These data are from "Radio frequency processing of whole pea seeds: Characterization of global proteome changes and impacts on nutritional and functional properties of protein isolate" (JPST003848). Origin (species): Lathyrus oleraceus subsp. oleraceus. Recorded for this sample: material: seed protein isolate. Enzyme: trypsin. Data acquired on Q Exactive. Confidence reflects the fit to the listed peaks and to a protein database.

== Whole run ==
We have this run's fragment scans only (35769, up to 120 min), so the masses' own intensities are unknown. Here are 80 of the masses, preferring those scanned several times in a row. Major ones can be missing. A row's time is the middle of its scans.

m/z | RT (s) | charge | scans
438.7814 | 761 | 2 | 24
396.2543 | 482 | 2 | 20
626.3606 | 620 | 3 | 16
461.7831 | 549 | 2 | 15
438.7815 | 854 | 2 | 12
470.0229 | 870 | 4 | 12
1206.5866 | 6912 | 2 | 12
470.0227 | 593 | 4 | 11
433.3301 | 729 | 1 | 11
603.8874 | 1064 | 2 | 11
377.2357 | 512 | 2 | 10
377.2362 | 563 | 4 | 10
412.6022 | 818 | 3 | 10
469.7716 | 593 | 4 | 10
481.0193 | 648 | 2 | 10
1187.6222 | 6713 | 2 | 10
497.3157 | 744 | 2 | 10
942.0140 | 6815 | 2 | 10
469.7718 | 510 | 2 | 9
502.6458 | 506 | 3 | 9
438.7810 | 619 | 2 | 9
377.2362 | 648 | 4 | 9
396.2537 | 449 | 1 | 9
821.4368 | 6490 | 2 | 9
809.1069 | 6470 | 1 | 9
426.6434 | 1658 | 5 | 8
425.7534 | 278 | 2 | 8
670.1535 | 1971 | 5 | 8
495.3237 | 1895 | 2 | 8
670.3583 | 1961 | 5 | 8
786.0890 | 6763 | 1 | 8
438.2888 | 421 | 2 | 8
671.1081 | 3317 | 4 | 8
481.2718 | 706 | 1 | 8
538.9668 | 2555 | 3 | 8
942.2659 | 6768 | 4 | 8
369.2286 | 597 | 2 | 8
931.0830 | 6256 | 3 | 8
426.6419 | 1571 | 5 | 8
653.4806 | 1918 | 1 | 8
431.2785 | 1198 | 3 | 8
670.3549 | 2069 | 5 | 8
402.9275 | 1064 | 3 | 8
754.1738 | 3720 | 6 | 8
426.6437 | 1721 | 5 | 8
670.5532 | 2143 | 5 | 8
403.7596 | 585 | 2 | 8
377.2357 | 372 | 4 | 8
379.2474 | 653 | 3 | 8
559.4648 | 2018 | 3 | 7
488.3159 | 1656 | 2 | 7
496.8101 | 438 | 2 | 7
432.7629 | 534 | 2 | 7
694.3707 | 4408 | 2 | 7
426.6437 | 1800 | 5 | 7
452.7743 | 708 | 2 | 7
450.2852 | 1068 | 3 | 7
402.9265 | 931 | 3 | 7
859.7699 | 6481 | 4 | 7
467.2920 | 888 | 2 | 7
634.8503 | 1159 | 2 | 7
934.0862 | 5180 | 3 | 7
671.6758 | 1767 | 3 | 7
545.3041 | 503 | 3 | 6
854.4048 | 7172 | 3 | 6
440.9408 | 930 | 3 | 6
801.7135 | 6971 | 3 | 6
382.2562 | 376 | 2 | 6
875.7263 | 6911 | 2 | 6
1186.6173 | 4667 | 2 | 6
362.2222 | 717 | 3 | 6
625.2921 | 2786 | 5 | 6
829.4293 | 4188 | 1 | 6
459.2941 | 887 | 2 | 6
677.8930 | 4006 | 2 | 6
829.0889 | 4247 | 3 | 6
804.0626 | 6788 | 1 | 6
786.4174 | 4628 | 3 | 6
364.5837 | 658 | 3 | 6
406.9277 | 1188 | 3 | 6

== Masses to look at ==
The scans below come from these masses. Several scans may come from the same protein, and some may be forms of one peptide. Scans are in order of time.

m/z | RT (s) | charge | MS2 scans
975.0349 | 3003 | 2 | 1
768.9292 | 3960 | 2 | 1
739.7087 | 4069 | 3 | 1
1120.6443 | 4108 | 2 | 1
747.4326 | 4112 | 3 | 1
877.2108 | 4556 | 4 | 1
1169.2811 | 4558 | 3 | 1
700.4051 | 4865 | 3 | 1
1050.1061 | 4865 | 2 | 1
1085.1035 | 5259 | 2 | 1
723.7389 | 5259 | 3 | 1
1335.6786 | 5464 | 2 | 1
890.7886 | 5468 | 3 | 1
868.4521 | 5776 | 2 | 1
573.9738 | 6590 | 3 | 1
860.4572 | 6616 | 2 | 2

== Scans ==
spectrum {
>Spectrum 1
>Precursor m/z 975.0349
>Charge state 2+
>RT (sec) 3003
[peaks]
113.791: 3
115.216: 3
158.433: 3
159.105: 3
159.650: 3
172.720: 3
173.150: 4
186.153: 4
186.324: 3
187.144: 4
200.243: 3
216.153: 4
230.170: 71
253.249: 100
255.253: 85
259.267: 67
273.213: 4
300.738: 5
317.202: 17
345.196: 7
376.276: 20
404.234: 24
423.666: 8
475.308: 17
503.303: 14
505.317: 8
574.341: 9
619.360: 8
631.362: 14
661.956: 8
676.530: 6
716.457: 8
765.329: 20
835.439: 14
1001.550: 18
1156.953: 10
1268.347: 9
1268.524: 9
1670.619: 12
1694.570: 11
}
Best hit: [+229.1629]-SSVAGLEQISENEK[+229.1629] 0.99
Fragment assignments:
376.276 → y1
505.317 → y2
619.360 → y3
835.439 → y5
317.202 → b1
404.234 → b2
503.303 → b3
574.341 → b4
631.362 → b5
1001.550 → b8
475.308 → a3
230.170 → tag ion

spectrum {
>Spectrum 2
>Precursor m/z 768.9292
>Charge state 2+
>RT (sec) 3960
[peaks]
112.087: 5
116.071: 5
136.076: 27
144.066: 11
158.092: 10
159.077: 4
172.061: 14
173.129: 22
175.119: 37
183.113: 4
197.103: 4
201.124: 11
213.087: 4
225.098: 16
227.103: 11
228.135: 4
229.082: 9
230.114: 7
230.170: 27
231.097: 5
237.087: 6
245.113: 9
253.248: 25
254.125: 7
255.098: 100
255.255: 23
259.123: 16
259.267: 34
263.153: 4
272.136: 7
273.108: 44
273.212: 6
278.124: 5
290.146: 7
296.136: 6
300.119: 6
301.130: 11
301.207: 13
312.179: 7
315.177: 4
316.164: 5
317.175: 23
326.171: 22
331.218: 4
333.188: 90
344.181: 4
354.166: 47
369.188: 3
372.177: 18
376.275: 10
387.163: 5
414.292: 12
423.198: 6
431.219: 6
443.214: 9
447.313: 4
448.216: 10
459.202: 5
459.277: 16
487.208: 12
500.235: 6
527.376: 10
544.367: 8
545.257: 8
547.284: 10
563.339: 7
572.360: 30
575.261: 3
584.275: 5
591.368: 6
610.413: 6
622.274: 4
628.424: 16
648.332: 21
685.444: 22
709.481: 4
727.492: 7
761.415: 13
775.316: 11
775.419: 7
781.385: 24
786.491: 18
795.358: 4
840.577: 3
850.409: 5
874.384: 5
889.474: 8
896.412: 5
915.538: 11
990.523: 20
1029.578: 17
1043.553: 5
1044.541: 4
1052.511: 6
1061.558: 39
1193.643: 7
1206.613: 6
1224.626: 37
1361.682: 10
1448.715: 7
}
Best hit: [+229.1629]-TQLITENYQVV 0.90
Fragment assignments:
331.218 → b1
459.277 → b2
572.360 → b3
685.444 → b4
786.491 → b5
915.538 → b6
1029.578 → b7
1061.558 → y9-NH3
544.367 → a3
136.076 → immonium Y
230.170 → tag ion

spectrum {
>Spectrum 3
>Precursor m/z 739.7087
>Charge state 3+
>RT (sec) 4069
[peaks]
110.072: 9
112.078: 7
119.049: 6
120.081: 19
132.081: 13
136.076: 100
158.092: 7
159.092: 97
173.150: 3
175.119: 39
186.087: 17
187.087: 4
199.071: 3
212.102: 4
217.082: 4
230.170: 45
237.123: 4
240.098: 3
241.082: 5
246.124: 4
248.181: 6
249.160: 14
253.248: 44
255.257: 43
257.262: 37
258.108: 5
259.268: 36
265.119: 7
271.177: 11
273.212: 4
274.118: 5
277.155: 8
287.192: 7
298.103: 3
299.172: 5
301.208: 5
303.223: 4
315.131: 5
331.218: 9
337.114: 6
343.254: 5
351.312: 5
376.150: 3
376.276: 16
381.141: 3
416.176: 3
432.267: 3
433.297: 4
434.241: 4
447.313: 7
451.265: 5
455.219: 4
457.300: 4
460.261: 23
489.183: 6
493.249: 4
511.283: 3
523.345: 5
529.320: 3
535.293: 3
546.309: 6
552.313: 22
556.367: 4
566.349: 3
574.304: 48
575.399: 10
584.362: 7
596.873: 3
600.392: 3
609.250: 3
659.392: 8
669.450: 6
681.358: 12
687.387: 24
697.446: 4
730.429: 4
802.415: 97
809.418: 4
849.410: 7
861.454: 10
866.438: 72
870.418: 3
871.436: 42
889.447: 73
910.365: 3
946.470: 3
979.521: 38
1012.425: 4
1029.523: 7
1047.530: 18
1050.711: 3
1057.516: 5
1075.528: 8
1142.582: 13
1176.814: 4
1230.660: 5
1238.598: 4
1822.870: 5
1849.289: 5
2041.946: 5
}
Best hit: [+229.1629]-TENLDSWYLGQETYIR 0.99
Fragment assignments:
175.119 → y1
451.265 → y3
552.313 → y4
681.358 → y5
809.418 → y6
866.438 → y7
979.521 → y8
1142.582 → y9
331.218 → b1
460.261 → b2
574.304 → b3
687.387 → b4
802.415 → b5
889.447 → b6
1075.528 → b7
1238.598 → b8
158.092 → y1-NH3
271.177 → y2-NH3
434.241 → y3-NH3
535.293 → y4-NH3
849.410 → y7-NH3
870.418 → y14-H2O²⁺
871.436 → b6-H2O
1057.516 → b7-H2O
303.223 → a1
432.267 → a2
546.309 → a3
659.392 → a4
861.454 → a6
1047.530 → a7
186.087 → internal GQ
237.123 → internal TY-CO
240.098 → internal QE-H2O
246.124 → internal SW-CO
249.160 → internal YL-CO
258.108 → internal QE
265.119 → internal TY
274.118 → internal SW
277.155 → internal YL
299.172 → internal LGQ
315.131 → internal GQE
416.176 → internal GQET
136.076 → immonium Y
159.092 → immonium W
230.170 → tag ion

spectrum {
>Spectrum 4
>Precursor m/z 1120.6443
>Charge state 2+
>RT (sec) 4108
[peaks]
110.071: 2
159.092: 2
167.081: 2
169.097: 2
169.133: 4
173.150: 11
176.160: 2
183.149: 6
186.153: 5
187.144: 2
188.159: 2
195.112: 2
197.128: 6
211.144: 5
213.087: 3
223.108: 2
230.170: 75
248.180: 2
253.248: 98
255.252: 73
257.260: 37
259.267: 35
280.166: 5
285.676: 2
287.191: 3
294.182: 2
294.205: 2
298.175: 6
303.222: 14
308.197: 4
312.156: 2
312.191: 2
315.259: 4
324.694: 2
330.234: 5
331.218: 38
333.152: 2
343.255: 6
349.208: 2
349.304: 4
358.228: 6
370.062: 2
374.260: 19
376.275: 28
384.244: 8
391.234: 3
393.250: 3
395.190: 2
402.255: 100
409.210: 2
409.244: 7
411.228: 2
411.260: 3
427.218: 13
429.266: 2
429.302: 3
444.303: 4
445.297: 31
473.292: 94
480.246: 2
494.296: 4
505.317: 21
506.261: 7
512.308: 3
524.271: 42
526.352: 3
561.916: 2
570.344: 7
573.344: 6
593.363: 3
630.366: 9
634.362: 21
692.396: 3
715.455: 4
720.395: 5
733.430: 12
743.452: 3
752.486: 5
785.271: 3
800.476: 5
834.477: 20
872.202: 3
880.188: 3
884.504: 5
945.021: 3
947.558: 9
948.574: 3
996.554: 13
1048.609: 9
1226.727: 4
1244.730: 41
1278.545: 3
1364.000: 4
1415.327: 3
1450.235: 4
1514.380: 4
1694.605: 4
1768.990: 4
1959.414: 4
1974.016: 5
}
Best hit: [+229.1629]-TAAPPLTDPVTLTVEEK[+229.1629] 0.99
Fragment assignments:
376.275 → y1
505.317 → y2
634.362 → y3
733.430 → y4
834.477 → y5
947.558 → y6
1048.609 → y7
1244.730 → y9
884.504 → y14²⁺
331.218 → b1
402.255 → b2
473.292 → b3
570.344 → b4
996.554 → b8
1226.727 → y9-H2O
384.244 → b2-H2O
303.222 → a1
374.260 → a2
445.297 → a3
169.097 → internal AP
169.133 → internal PV-CO
183.149 → internal PL-CO
195.112 → internal PP
197.128 → internal PV
211.144 → internal PL
213.087 → internal DP
280.166 → internal PVT-H2O
294.182 → internal PLT-H2O
298.175 → internal PVT
308.197 → internal PPL
312.156 → internal DPV
312.191 → internal PLT
409.244 → internal PPLT
411.260 → internal PVTL
427.218 → internal PLTD
512.308 → internal PVTLT
524.271 → internal PPLTD
230.170 → tag ion

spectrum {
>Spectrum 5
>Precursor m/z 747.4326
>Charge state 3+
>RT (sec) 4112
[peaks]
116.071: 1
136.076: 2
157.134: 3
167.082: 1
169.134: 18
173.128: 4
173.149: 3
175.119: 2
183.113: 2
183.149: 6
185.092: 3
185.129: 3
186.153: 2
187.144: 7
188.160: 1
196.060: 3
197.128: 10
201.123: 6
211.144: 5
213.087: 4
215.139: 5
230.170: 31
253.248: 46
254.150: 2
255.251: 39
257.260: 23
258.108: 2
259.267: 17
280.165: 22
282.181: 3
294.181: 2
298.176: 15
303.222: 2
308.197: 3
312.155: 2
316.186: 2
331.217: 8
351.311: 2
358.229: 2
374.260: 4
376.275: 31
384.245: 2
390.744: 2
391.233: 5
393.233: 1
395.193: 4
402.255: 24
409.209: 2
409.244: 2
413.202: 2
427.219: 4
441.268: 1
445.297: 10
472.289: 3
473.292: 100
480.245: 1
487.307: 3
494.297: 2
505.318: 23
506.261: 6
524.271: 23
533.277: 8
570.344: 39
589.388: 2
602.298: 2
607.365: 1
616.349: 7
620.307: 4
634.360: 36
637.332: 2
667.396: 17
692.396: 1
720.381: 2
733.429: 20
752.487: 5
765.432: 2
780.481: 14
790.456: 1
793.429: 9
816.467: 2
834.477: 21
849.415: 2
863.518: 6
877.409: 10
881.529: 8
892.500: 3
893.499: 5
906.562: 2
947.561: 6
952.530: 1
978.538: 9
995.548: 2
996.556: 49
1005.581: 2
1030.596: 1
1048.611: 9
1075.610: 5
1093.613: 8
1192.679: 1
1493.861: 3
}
Same neutral mass as scan 4, in a different charge state and at about the same time. The peaks in common include that scan's b8, y1, y2, y3, y4, y5, y6 and y7.
Best hit: [+229.1629]-TAAPPLTDPVTLTVEEK[+229.1629] 0.99
Fragment assignments:
376.275 → y1
505.318 → y2
634.360 → y3
733.429 → y4
834.477 → y5
947.561 → y6
1048.611 → y7
331.217 → b1
402.255 → b2
473.292 → b3
570.344 → b4
667.396 → b5
780.481 → b6
881.529 → b7
996.556 → b8
1093.613 → b9
1192.679 → b10
487.307 → y2-H2O
616.349 → y3-H2O
816.467 → y5-H2O
1030.596 → y7-H2O
384.245 → b2-H2O
863.518 → b7-H2O
978.538 → b8-H2O
303.222 → a1
374.260 → a2
445.297 → a3
752.487 → a6
169.134 → internal PV-CO
173.128 → internal VT-CO
183.113 → internal VT-H2O
183.149 → internal PL-CO
185.092 → internal DP-CO
187.144 → internal LT-CO
197.128 → internal PV
201.123 → internal VT
211.144 → internal PL
213.087 → internal DP
215.139 → internal LT
280.165 → internal PVT-H2O
298.176 → internal PVT
308.197 → internal PPL
312.155 → internal DPV
316.186 → internal TLT
409.244 → internal PPLT
413.202 → internal TDPV
427.219 → internal PLTD
524.271 → internal PPLTD
230.170 → tag ion
Another precursor seems to contribute: [+229.1629]-YLTGEVLSVGAEAENVK[+229.1629], 3+, precursor 746.42. Ions: y3 589.388, b3 607.365, b5 793.429, b6 892.500, b7 1005.581

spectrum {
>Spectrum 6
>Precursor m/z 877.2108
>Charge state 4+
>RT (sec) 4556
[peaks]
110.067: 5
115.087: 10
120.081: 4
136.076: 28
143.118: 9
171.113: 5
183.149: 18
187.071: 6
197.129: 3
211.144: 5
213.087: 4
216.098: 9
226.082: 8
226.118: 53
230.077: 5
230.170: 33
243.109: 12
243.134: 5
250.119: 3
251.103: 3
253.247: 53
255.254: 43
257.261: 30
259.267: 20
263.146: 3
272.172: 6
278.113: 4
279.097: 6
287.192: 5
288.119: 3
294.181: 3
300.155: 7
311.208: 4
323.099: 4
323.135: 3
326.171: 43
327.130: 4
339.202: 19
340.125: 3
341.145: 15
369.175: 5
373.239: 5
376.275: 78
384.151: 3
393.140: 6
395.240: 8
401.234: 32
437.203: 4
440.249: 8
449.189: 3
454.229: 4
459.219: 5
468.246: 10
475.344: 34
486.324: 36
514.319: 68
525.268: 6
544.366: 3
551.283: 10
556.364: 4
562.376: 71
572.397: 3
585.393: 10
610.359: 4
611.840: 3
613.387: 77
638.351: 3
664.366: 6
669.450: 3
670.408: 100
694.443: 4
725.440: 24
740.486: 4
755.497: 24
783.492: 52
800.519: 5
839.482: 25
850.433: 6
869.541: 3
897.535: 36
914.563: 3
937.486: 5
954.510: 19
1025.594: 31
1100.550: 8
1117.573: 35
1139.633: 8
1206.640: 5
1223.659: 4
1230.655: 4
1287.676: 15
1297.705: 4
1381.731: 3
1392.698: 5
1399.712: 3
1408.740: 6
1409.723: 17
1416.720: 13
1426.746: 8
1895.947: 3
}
Best hit: [+229.1629]-GNIVGLNQNTGEPIDPQIEGIYDNYSVK[+229.1629] 0.99
Fragment assignments:
376.275 → y1
475.344 → y2
562.376 → y3
725.440 → y4
839.482 → y5
954.510 → y6
1117.573 → y7
1230.655 → y8
1287.676 → y9
1416.720 → y10
287.192 → b1
401.234 → b2
514.319 → b3
613.387 → b4
670.408 → b5
783.492 → b6
897.535 → b7
1025.594 → b8
1139.633 → b9
1297.705 → b11
1426.746 → b12
544.366 → y3-H2O
937.486 → y6-NH3
1100.550 → y7-NH3
1223.659 → b10-NH3
1408.740 → b12-H2O
1409.723 → b12-NH3
373.239 → a2
486.324 → a3
585.393 → a4
755.497 → a6
869.541 → a7
143.118 → internal GL-CO
171.113 → internal GL
183.149 → internal PI-CO
187.071 → internal GE
211.144 → internal PI
213.087 → internal DP
216.098 → internal NT
226.118 → internal PQ
230.077 → internal DN
243.109 → internal NQ
243.134 → internal IE
250.119 → internal NY-CO
251.103 → internal YS
278.113 → internal NY
279.097 → internal YD
288.119 → internal TGE
300.155 → internal IEG
326.171 → internal PID
339.202 → internal PQI
341.145 → internal DPQ
393.140 → internal YDN
454.229 → internal IDPQ
468.246 → internal PQIE
525.268 → internal PQIEG
551.283 → internal PIDPQ
638.351 → internal PQIEGI
664.366 → internal PIDPQI
136.076 → immonium Y
230.170 → tag ion

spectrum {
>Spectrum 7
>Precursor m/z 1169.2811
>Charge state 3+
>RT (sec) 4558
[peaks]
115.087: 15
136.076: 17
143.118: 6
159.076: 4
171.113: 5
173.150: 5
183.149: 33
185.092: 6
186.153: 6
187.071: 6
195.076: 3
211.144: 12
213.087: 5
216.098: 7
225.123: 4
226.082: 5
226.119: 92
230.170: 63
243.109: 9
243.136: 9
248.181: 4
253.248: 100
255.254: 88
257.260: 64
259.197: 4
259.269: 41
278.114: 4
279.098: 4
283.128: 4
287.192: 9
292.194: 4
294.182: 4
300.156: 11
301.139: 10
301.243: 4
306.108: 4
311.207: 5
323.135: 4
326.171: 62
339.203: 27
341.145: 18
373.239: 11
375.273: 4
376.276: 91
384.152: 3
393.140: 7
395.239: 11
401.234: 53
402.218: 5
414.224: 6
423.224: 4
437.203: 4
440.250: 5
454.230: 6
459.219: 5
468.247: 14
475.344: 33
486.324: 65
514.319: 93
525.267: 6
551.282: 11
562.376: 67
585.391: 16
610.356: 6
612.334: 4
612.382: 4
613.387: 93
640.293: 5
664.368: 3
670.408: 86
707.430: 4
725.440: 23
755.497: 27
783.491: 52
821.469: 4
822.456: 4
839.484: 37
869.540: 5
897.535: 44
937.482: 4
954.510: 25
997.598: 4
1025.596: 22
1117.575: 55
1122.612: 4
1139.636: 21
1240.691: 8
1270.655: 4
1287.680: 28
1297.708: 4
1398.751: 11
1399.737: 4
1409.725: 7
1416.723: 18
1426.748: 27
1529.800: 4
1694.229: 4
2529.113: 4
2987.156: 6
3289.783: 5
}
The same neutral mass as scan 6, in a different charge state and at about the same time. Shared peaks include scan 6's y2, y3, y4, y5, y6, y7, y9 and y10.
Best hit: [+229.1629]-GNIVGLNQNTGEPIDPQIEGIYDNYSVK[+229.1629] 0.99
Fragment assignments:
376.276 → y1
475.344 → y2
562.376 → y3
725.440 → y4
839.484 → y5
954.510 → y6
1117.575 → y7
1287.680 → y9
1416.723 → y10
1529.800 → y11
287.192 → b1
401.234 → b2
514.319 → b3
613.387 → b4
670.408 → b5
783.491 → b6
897.535 → b7
1025.596 → b8
1139.636 → b9
1240.691 → b10
1297.708 → b11
1426.748 → b12
707.430 → y4-H2O
821.469 → y5-H2O
822.456 → y5-NH3
937.482 → y6-NH3
1270.655 → y9-NH3
1122.612 → b9-NH3
1409.725 → b12-NH3
259.197 → a1
373.239 → a2
486.324 → a3
585.391 → a4
755.497 → a6
869.540 → a7
997.598 → a8
1398.751 → a12
143.118 → internal GL-CO
159.076 → internal TG
171.113 → internal GL
183.149 → internal PI-CO
185.092 → internal DP-CO
187.071 → internal GE
211.144 → internal PI
213.087 → internal DP
216.098 → internal NT
225.123 → internal IE-H2O
226.119 → internal PQ
243.109 → internal NQ
243.136 → internal IE
278.114 → internal NY
279.098 → internal YD
300.156 → internal IEG
326.171 → internal PID
339.203 → internal PQI
341.145 → internal DPQ
393.140 → internal YDN
423.224 → internal PIDP
454.230 → internal IDPQ
468.247 → internal PQIE
525.267 → internal PQIEG
551.282 → internal PIDPQ
664.368 → internal PIDPQI
136.076 → immonium Y
230.170 → tag ion

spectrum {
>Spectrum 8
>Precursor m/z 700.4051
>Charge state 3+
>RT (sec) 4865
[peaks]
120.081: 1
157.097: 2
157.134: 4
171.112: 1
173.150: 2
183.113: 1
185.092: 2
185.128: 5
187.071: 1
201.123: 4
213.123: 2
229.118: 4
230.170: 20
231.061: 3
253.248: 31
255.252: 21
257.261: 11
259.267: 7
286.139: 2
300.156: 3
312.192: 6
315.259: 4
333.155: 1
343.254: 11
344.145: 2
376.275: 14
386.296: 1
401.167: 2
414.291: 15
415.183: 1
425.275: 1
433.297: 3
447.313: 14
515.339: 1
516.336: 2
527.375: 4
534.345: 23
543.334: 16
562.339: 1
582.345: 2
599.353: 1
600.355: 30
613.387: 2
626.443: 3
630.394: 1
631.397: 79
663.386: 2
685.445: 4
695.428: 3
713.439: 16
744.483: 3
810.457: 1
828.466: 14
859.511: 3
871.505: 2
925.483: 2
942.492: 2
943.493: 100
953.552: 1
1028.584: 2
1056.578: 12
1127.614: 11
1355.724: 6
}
Best hit: [+229.1629]-LAEGLDDLALDIPSAK[+229.1629] 0.99
Fragment assignments:
376.275 → y1
447.313 → y2
534.345 → y3
631.397 → y4
744.483 → y5
859.511 → y6
343.254 → b1
414.291 → b2
543.334 → b3
600.355 → b4
713.439 → b5
828.466 → b6
943.493 → b7
1056.578 → b8
1127.614 → b9
1355.724 → b11
516.336 → y3-H2O
613.387 → y4-H2O
582.345 → b4-H2O
695.428 → b5-H2O
810.457 → b6-H2O
925.483 → b7-H2O
315.259 → a1
386.296 → a2
515.339 → a3
685.445 → a5
1028.584 → a8
157.097 → internal PS-CO
157.134 → internal LA-CO
171.112 → internal GL
185.092 → internal PS
185.128 → internal LA
187.071 → internal EG
201.123 → internal LD-CO
229.118 → internal LD
231.061 → internal DD
286.139 → internal GLD
300.156 → internal EGL
344.145 → internal LDD
401.167 → internal GLDD
415.183 → internal EGLD
230.170 → tag ion

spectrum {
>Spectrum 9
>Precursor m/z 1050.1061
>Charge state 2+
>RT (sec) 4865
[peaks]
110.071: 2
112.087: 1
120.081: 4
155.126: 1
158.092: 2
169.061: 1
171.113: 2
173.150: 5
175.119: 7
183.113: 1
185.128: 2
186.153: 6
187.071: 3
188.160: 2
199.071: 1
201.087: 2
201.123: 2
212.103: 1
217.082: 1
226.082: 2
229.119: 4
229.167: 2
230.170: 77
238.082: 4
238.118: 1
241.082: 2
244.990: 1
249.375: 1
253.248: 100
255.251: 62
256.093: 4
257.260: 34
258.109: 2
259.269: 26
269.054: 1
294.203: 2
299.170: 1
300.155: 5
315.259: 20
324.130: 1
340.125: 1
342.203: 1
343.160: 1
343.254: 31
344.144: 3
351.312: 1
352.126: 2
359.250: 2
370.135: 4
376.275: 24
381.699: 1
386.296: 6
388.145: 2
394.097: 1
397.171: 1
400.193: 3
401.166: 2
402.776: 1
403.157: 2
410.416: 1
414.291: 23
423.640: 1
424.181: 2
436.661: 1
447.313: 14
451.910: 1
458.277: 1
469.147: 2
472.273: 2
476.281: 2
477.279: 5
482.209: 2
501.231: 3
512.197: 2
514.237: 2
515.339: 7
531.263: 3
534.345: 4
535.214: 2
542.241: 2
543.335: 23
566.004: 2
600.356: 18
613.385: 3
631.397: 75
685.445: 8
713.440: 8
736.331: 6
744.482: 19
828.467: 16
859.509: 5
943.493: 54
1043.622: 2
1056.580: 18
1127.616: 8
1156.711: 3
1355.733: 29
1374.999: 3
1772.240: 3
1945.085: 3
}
The same neutral mass as scan 8, in a different charge state and at about the same time. Recurring here: that scan's b9, b11, y1, y2, y3, y4, y5 and y6.
Best hit: [+229.1629]-LAEGLDDLALDIPSAK[+229.1629] 0.99
Fragment assignments:
376.275 → y1
447.313 → y2
534.345 → y3
631.397 → y4
744.482 → y5
859.509 → y6
1043.622 → y8
1156.711 → y9
343.254 → b1
414.291 → b2
543.335 → b3
600.356 → b4
713.440 → b5
828.467 → b6
943.493 → b7
1056.580 → b8
1127.616 → b9
1355.733 → b11
359.250 → y1-NH3
613.385 → y4-H2O
315.259 → a1
386.296 → a2
515.339 → a3
685.445 → a5
169.061 → internal EG-H2O
171.113 → internal GL
185.128 → internal LA
187.071 → internal EG
201.087 → internal AE
201.123 → internal LD-CO
229.119 → internal LD
258.109 → internal AEG
300.155 → internal EGL
342.203 → internal LDI
344.144 → internal LDD
401.166 → internal GLDD
230.170 → tag ion

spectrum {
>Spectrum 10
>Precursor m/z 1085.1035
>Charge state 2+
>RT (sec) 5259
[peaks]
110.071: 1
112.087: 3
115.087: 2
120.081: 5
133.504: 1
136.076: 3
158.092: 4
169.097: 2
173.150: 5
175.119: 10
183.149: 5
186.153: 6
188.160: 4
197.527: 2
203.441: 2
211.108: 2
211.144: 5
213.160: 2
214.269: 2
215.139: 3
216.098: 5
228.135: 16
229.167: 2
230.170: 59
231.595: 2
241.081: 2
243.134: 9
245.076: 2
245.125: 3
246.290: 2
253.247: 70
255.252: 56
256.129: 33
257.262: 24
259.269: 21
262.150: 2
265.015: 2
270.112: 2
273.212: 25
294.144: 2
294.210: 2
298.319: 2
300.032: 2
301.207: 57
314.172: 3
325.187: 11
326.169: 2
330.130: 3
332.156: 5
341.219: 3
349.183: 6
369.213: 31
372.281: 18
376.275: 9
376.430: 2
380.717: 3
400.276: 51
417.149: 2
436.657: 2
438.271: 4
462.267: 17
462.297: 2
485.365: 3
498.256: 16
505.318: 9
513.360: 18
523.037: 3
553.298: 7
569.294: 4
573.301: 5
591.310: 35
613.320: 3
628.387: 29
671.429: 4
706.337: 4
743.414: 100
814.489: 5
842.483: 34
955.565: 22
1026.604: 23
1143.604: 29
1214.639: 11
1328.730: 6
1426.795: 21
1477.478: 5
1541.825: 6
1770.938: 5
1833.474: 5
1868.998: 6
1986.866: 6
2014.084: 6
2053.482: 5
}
Best hit: [+229.1629]-AVIDDVLAPLNLDEISSR 0.99
Fragment assignments:
175.119 → y1
262.150 → y2
349.183 → y3
462.267 → y4
591.310 → y5
706.337 → y6
1143.604 → y10
1214.639 → y11
1426.795 → y13
1541.825 → y14
1868.998 → y17
301.207 → b1
400.276 → b2
513.360 → b3
628.387 → b4
743.414 → b5
842.483 → b6
955.565 → b7
1026.604 → b8
158.092 → y1-NH3
245.125 → y2-NH3
332.156 → y3-NH3
573.301 → y5-H2O
273.212 → a1
372.281 → a2
485.365 → a3
814.489 → a6
169.097 → internal AP
183.149 → internal PL-CO
211.144 → internal PL
213.160 → internal VI
215.139 → internal EI-CO
228.135 → internal LN
243.134 → internal EI
245.076 → internal DE
325.187 → internal PLN
330.130 → internal DDV
341.219 → internal LNL
438.271 → internal PLNL
553.298 → internal PLNLD
112.087 → immonium R-NH3
230.170 → tag ion

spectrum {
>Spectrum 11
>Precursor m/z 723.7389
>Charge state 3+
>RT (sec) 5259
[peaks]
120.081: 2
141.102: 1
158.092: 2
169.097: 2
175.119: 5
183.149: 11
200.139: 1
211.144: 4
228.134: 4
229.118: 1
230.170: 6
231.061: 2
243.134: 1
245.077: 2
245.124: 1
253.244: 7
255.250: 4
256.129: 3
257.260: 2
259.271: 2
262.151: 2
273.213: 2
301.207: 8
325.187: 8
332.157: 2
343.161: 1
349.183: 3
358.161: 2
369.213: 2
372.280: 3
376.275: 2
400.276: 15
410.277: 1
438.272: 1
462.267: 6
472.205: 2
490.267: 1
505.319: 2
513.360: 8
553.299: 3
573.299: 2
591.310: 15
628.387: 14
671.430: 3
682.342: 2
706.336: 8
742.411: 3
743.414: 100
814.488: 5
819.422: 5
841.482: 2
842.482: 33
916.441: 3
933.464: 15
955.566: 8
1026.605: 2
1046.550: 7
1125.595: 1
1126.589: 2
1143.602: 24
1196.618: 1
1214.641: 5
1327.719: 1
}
Same neutral mass as scan 10, in a different charge state and at about the same time. The peaks in common include scan 10's y1, y2, y3, y4, y5, y6, y10 and y11.
Best hit: [+229.1629]-AVIDDVLAPLNLDEISSR 0.99
Fragment assignments:
175.119 → y1
262.151 → y2
349.183 → y3
462.267 → y4
591.310 → y5
706.336 → y6
819.422 → y7
933.464 → y8
1046.550 → y9
1143.602 → y10
1214.641 → y11
1327.719 → y12
301.207 → b1
400.276 → b2
513.360 → b3
628.387 → b4
743.414 → b5
842.482 → b6
955.566 → b7
1026.605 → b8
158.092 → y1-NH3
245.124 → y2-NH3
332.157 → y3-NH3
573.299 → y5-H2O
916.441 → y8-NH3
1125.595 → y10-H2O
1196.618 → y11-H2O
273.213 → a1
372.280 → a2
814.488 → a6
141.102 → internal AP-CO
169.097 → internal AP
183.149 → internal PL-CO
200.139 → internal LN-CO
211.144 → internal PL
228.134 → internal LN
229.118 → internal ID
231.061 → internal DD
243.134 → internal EI
245.077 → internal DE
325.187 → internal PLN
343.161 → internal NLD
358.161 → internal LDE
438.272 → internal PLNL
472.205 → internal NLDE
553.299 → internal PLNLD
682.342 → internal PLNLDE
230.170 → tag ion

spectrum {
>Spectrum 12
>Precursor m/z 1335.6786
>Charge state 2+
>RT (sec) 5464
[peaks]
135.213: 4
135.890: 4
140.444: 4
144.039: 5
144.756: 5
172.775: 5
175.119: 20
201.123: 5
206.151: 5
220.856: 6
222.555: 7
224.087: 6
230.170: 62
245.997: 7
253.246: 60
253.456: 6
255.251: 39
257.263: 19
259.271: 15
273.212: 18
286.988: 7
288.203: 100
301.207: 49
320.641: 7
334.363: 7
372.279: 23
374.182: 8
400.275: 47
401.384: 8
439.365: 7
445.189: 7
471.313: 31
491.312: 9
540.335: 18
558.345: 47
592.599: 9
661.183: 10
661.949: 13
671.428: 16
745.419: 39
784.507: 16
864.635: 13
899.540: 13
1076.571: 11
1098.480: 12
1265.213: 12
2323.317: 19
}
Best hit: [+229.1629]-AVASLIDEYFSNGDVDLAASDLR 0.90
Fragment assignments:
175.119 → y1
288.203 → y2
745.419 → y7
301.207 → b1
400.275 → b2
471.313 → b3
558.345 → b4
671.428 → b5
784.507 → b6
899.540 → b7
540.335 → b4-H2O
273.212 → a1
372.279 → a2
201.123 → internal SL
230.170 → tag ion

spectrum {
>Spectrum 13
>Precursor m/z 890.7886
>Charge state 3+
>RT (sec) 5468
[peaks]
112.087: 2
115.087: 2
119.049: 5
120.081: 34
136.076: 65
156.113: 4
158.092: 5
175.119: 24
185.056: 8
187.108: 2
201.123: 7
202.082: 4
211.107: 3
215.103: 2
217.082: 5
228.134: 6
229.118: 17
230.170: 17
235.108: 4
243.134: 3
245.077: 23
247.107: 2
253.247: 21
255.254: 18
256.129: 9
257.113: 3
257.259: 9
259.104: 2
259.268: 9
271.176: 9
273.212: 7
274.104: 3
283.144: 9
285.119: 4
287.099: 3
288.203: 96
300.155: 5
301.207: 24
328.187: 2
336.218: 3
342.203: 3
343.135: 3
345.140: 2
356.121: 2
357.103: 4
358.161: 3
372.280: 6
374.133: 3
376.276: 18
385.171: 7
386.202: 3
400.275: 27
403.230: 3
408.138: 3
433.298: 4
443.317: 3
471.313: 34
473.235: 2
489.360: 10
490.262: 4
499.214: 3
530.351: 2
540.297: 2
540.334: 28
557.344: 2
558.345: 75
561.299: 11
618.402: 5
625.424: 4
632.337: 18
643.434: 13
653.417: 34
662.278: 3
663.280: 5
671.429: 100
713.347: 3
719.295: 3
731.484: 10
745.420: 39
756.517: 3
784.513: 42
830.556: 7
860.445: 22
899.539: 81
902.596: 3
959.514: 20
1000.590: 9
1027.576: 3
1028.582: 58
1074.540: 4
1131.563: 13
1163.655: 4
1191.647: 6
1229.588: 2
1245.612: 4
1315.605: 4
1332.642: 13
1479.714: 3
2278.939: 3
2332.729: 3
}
Same neutral mass as scan 12, at another charge and at about the same time. The peaks in common include scan 12's b3, b4, b5, b6, b7, y1, y2 and y7.
Best hit: [+229.1629]-AVASLIDEYFSNGDVDLAASDLR 0.99
Fragment assignments:
175.119 → y1
288.203 → y2
403.230 → y3
490.262 → y4
561.299 → y5
632.337 → y6
745.420 → y7
860.445 → y8
959.514 → y9
1074.540 → y10
1131.563 → y11
1245.612 → y12
1332.642 → y13
1479.714 → y14
301.207 → b1
400.275 → b2
471.313 → b3
558.345 → b4
671.429 → b5
784.513 → b6
899.539 → b7
1028.582 → b8
1191.647 → b9
158.092 → y1-NH3
271.176 → y2-NH3
386.202 → y3-NH3
473.235 → y4-NH3
1315.605 → y13-NH3
540.334 → b4-H2O
653.417 → b5-H2O
273.212 → a1
372.280 → a2
443.317 → a3
530.351 → a4
643.434 → a5
756.517 → a6
1000.590 → a8
1163.655 → a9
187.108 → internal DV-CO
201.123 → internal SL
202.082 → internal SN
215.103 → internal DV
217.082 → internal DE-CO
229.118 → internal ID
235.108 → internal FS
245.077 → internal DE
259.104 → internal SNG
274.104 → internal ASD
287.099 → internal NGD
300.155 → internal DLA
328.187 → internal VDL
342.203 → internal LID
345.140 → internal AASD
358.161 → internal IDE
374.133 → internal SNGD
408.138 → internal DEY
112.087 → immonium R-NH3
120.081 → immonium F
136.076 → immonium Y
230.170 → tag ion

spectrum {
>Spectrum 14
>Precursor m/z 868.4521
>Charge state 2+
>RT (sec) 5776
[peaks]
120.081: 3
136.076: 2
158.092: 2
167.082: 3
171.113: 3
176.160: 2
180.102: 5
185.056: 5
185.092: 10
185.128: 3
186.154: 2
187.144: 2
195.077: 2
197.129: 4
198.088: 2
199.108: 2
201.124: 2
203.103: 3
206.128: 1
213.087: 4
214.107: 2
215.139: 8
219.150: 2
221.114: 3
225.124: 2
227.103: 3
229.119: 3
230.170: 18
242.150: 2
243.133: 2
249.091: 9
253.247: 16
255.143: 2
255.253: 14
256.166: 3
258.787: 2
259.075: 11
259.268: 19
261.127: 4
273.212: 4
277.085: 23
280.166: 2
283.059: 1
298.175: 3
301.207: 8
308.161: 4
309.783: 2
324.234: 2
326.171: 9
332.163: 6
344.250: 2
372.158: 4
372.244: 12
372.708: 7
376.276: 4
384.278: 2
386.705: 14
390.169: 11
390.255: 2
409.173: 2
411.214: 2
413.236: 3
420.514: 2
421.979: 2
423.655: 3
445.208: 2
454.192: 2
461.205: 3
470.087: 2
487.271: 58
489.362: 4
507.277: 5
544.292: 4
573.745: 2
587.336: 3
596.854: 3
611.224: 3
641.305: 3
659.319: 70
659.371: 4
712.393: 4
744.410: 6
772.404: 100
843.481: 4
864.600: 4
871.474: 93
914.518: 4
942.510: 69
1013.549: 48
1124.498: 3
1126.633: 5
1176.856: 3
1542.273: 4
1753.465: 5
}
Best hit: [+229.1629]-AAN[+0.9840]GDIVAAIM[+15.9949]ELTT 0.99
Fragment assignments:
221.114 → y2
301.207 → b1
372.244 → b2
487.271 → b3
544.292 → b4
659.319 → b5
772.404 → b6
871.474 → b7
942.510 → b8
1013.549 → b9
1126.633 → b10
203.103 → y2-H2O
641.305 → b5-H2O
273.212 → a1
344.250 → a2
744.410 → a6
843.481 → a7
914.518 → a8
171.113 → internal VA
185.128 → internal AI
187.144 → internal LT-CO
197.129 → internal LT-H2O
201.124 → internal DI-CO
215.139 → internal LT
225.124 → internal EL-H2O
229.119 → internal DI
242.150 → internal VAA
243.133 → internal EL
249.091 → internal M[+15.9949]E-CO
256.166 → internal AAI
259.075 → internal M[+15.9949]E-H2O
261.127 → internal IM[+15.9949]
277.085 → internal M[+15.9949]E
332.163 → internal AIM[+15.9949]
372.158 → internal IM[+15.9949]E-H2O
390.169 → internal IM[+15.9949]E
461.205 → internal AIM[+15.9949]E
230.170 → tag ion

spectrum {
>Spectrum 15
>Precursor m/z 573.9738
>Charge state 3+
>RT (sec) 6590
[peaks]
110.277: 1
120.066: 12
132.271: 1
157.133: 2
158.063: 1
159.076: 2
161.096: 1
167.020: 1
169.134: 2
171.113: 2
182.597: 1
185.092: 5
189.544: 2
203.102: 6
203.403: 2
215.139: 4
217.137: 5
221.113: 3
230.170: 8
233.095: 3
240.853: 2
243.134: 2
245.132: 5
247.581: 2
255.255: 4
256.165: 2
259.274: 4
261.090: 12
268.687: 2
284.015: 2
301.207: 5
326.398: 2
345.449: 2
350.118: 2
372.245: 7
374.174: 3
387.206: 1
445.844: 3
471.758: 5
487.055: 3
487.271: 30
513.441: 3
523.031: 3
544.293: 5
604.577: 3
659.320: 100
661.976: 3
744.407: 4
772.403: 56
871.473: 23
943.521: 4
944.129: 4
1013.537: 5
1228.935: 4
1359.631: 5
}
Compared with scan 14, the neutral mass is about 15.99 Da lighter. Shared peaks include that scan's b2, b3, b4, b5, b6, b7, b9 and y2.
Best hit: [+229.1629]-AAN[+0.9840]GDIVAAIMELTT 0.99
Fragment assignments:
120.066 → y1
221.113 → y2
301.207 → b1
372.245 → b2
487.271 → b3
544.293 → b4
659.320 → b5
772.403 → b6
871.473 → b7
1013.537 → b9
203.102 → y2-H2O
744.407 → a6
171.113 → internal VA
215.139 → internal LT
217.137 → internal IM-CO
233.095 → internal ME-CO
243.134 → internal EL
245.132 → internal IM
256.165 → internal AAI
261.090 → internal ME
374.174 → internal IME
387.206 → internal AAIM
230.170 → tag ion

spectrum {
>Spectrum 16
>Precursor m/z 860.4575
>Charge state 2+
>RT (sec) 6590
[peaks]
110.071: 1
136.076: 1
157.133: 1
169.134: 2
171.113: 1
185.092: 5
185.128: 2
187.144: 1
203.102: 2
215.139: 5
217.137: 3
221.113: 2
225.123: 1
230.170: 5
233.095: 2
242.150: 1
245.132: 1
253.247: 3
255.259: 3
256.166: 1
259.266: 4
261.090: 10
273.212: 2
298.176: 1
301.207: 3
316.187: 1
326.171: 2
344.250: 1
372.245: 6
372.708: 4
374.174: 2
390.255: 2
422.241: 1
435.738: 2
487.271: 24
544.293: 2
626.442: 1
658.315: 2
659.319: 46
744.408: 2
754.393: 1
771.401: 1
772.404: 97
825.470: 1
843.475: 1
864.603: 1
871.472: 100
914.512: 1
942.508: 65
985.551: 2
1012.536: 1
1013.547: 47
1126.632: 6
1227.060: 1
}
Same neutral mass as scan 15, in a different charge state and at about the same time. Shared peaks include that scan's b2, b3, b4, b5, b6, b7, b9 and y2.
Best hit: [+229.1629]-AAN[+0.9840]GDIVAAIMELTT 0.99
Fragment assignments:
221.113 → y2
301.207 → b1
372.245 → b2
487.271 → b3
544.293 → b4
659.319 → b5
772.404 → b6
871.472 → b7
942.508 → b8
1013.547 → b9
1126.632 → b10
203.102 → y2-H2O
316.187 → y3-H2O
754.393 → b6-H2O
273.212 → a1
344.250 → a2
744.408 → a6
843.475 → a7
914.512 → a8
985.551 → a9
157.133 → internal AI-CO
171.113 → internal VA
185.128 → internal AI
187.144 → internal LT-CO
215.139 → internal LT
217.137 → internal IM-CO
233.095 → internal ME-CO
242.150 → internal VAA
245.132 → internal IM
256.166 → internal AAI
261.090 → internal ME
374.174 → internal IME
230.170 → tag ion

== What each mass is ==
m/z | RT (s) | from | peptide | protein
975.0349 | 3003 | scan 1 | [+229.1629]-SSVAGLEQISENEK[+229.1629] | UTP--glucose-1-phosphate uridylyltransferase (A0A9D4Y9Y0)
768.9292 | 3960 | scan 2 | [+229.1629]-TQLITENYQVV | Coatomer subunit delta (A0A9D4WGA5)
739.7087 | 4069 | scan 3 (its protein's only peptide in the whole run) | [+229.1629]-TENLDSWYLGQETYIR | Monocopper oxidase-like protein sku5 (A0A9D4XCA5) (rests on one peptide)
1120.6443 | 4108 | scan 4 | [+229.1629]-TAAPPLTDPVTLTVEEK[+229.1629] | Coatomer subunit delta (A0A9D4WGA5)
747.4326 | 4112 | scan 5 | [+229.1629]-TAAPPLTDPVTLTVEEK[+229.1629] | Coatomer subunit delta (A0A9D4WGA5)
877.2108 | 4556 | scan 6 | [+229.1629]-GNIVGLNQNTGEPIDPQIEGIYDNYSVK[+229.1629] | T-complex protein 1 subunit zeta 2 (A0A9D4Y537)
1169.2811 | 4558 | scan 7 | [+229.1629]-GNIVGLNQNTGEPIDPQIEGIYDNYSVK[+229.1629] | T-complex protein 1 subunit zeta 2 (A0A9D4Y537)
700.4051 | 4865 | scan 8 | [+229.1629]-LAEGLDDLALDIPSAK[+229.1629] | Peptide chain release factor 1 (A0A9D5AQ11)
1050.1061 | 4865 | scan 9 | [+229.1629]-LAEGLDDLALDIPSAK[+229.1629] | Peptide chain release factor 1 (A0A9D5AQ11)
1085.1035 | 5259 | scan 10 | [+229.1629]-AVIDDVLAPLNLDEISSR | Peptide chain release factor 1 (A0A9D5AQ11)
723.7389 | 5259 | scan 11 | [+229.1629]-AVIDDVLAPLNLDEISSR | Peptide chain release factor 1 (A0A9D5AQ11)
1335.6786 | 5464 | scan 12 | [+229.1629]-AVASLIDEYFSNGDVDLAASDLR | Peptide chain release factor 1 (A0A9D5AQ11)
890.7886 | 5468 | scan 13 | [+229.1629]-AVASLIDEYFSNGDVDLAASDLR | Peptide chain release factor 1 (A0A9D5AQ11)
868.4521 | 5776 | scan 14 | [+229.1629]-AAN[+0.9840]GDIVAAIM[+15.9949]ELTT | NAC-A/B domain-containing protein (A0A9D4XU61)
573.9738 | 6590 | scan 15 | [+229.1629]-AAN[+0.9840]GDIVAAIMELTT | NAC-A/B domain-containing protein (A0A9D4XU61)
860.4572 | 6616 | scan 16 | [+229.1629]-AAN[+0.9840]GDIVAAIMELTT | NAC-A/B domain-containing protein (A0A9D4XU61)

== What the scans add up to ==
- Scans 2, 4 and 5: 2 peptides of Coatomer subunit delta (KIW84_066192, A0A9D4WGA5). These scans cover residues 288-304 and 529-539 of its 539 residues.
- Scans 8, 9, 10, 11, 12 and 13: 3 peptides of Peptide chain release factor 1 (KIW84_041984, A0A9D5AQ11). These scans cover residues 128-150, 368-383 and 527-544 of its 705 residues.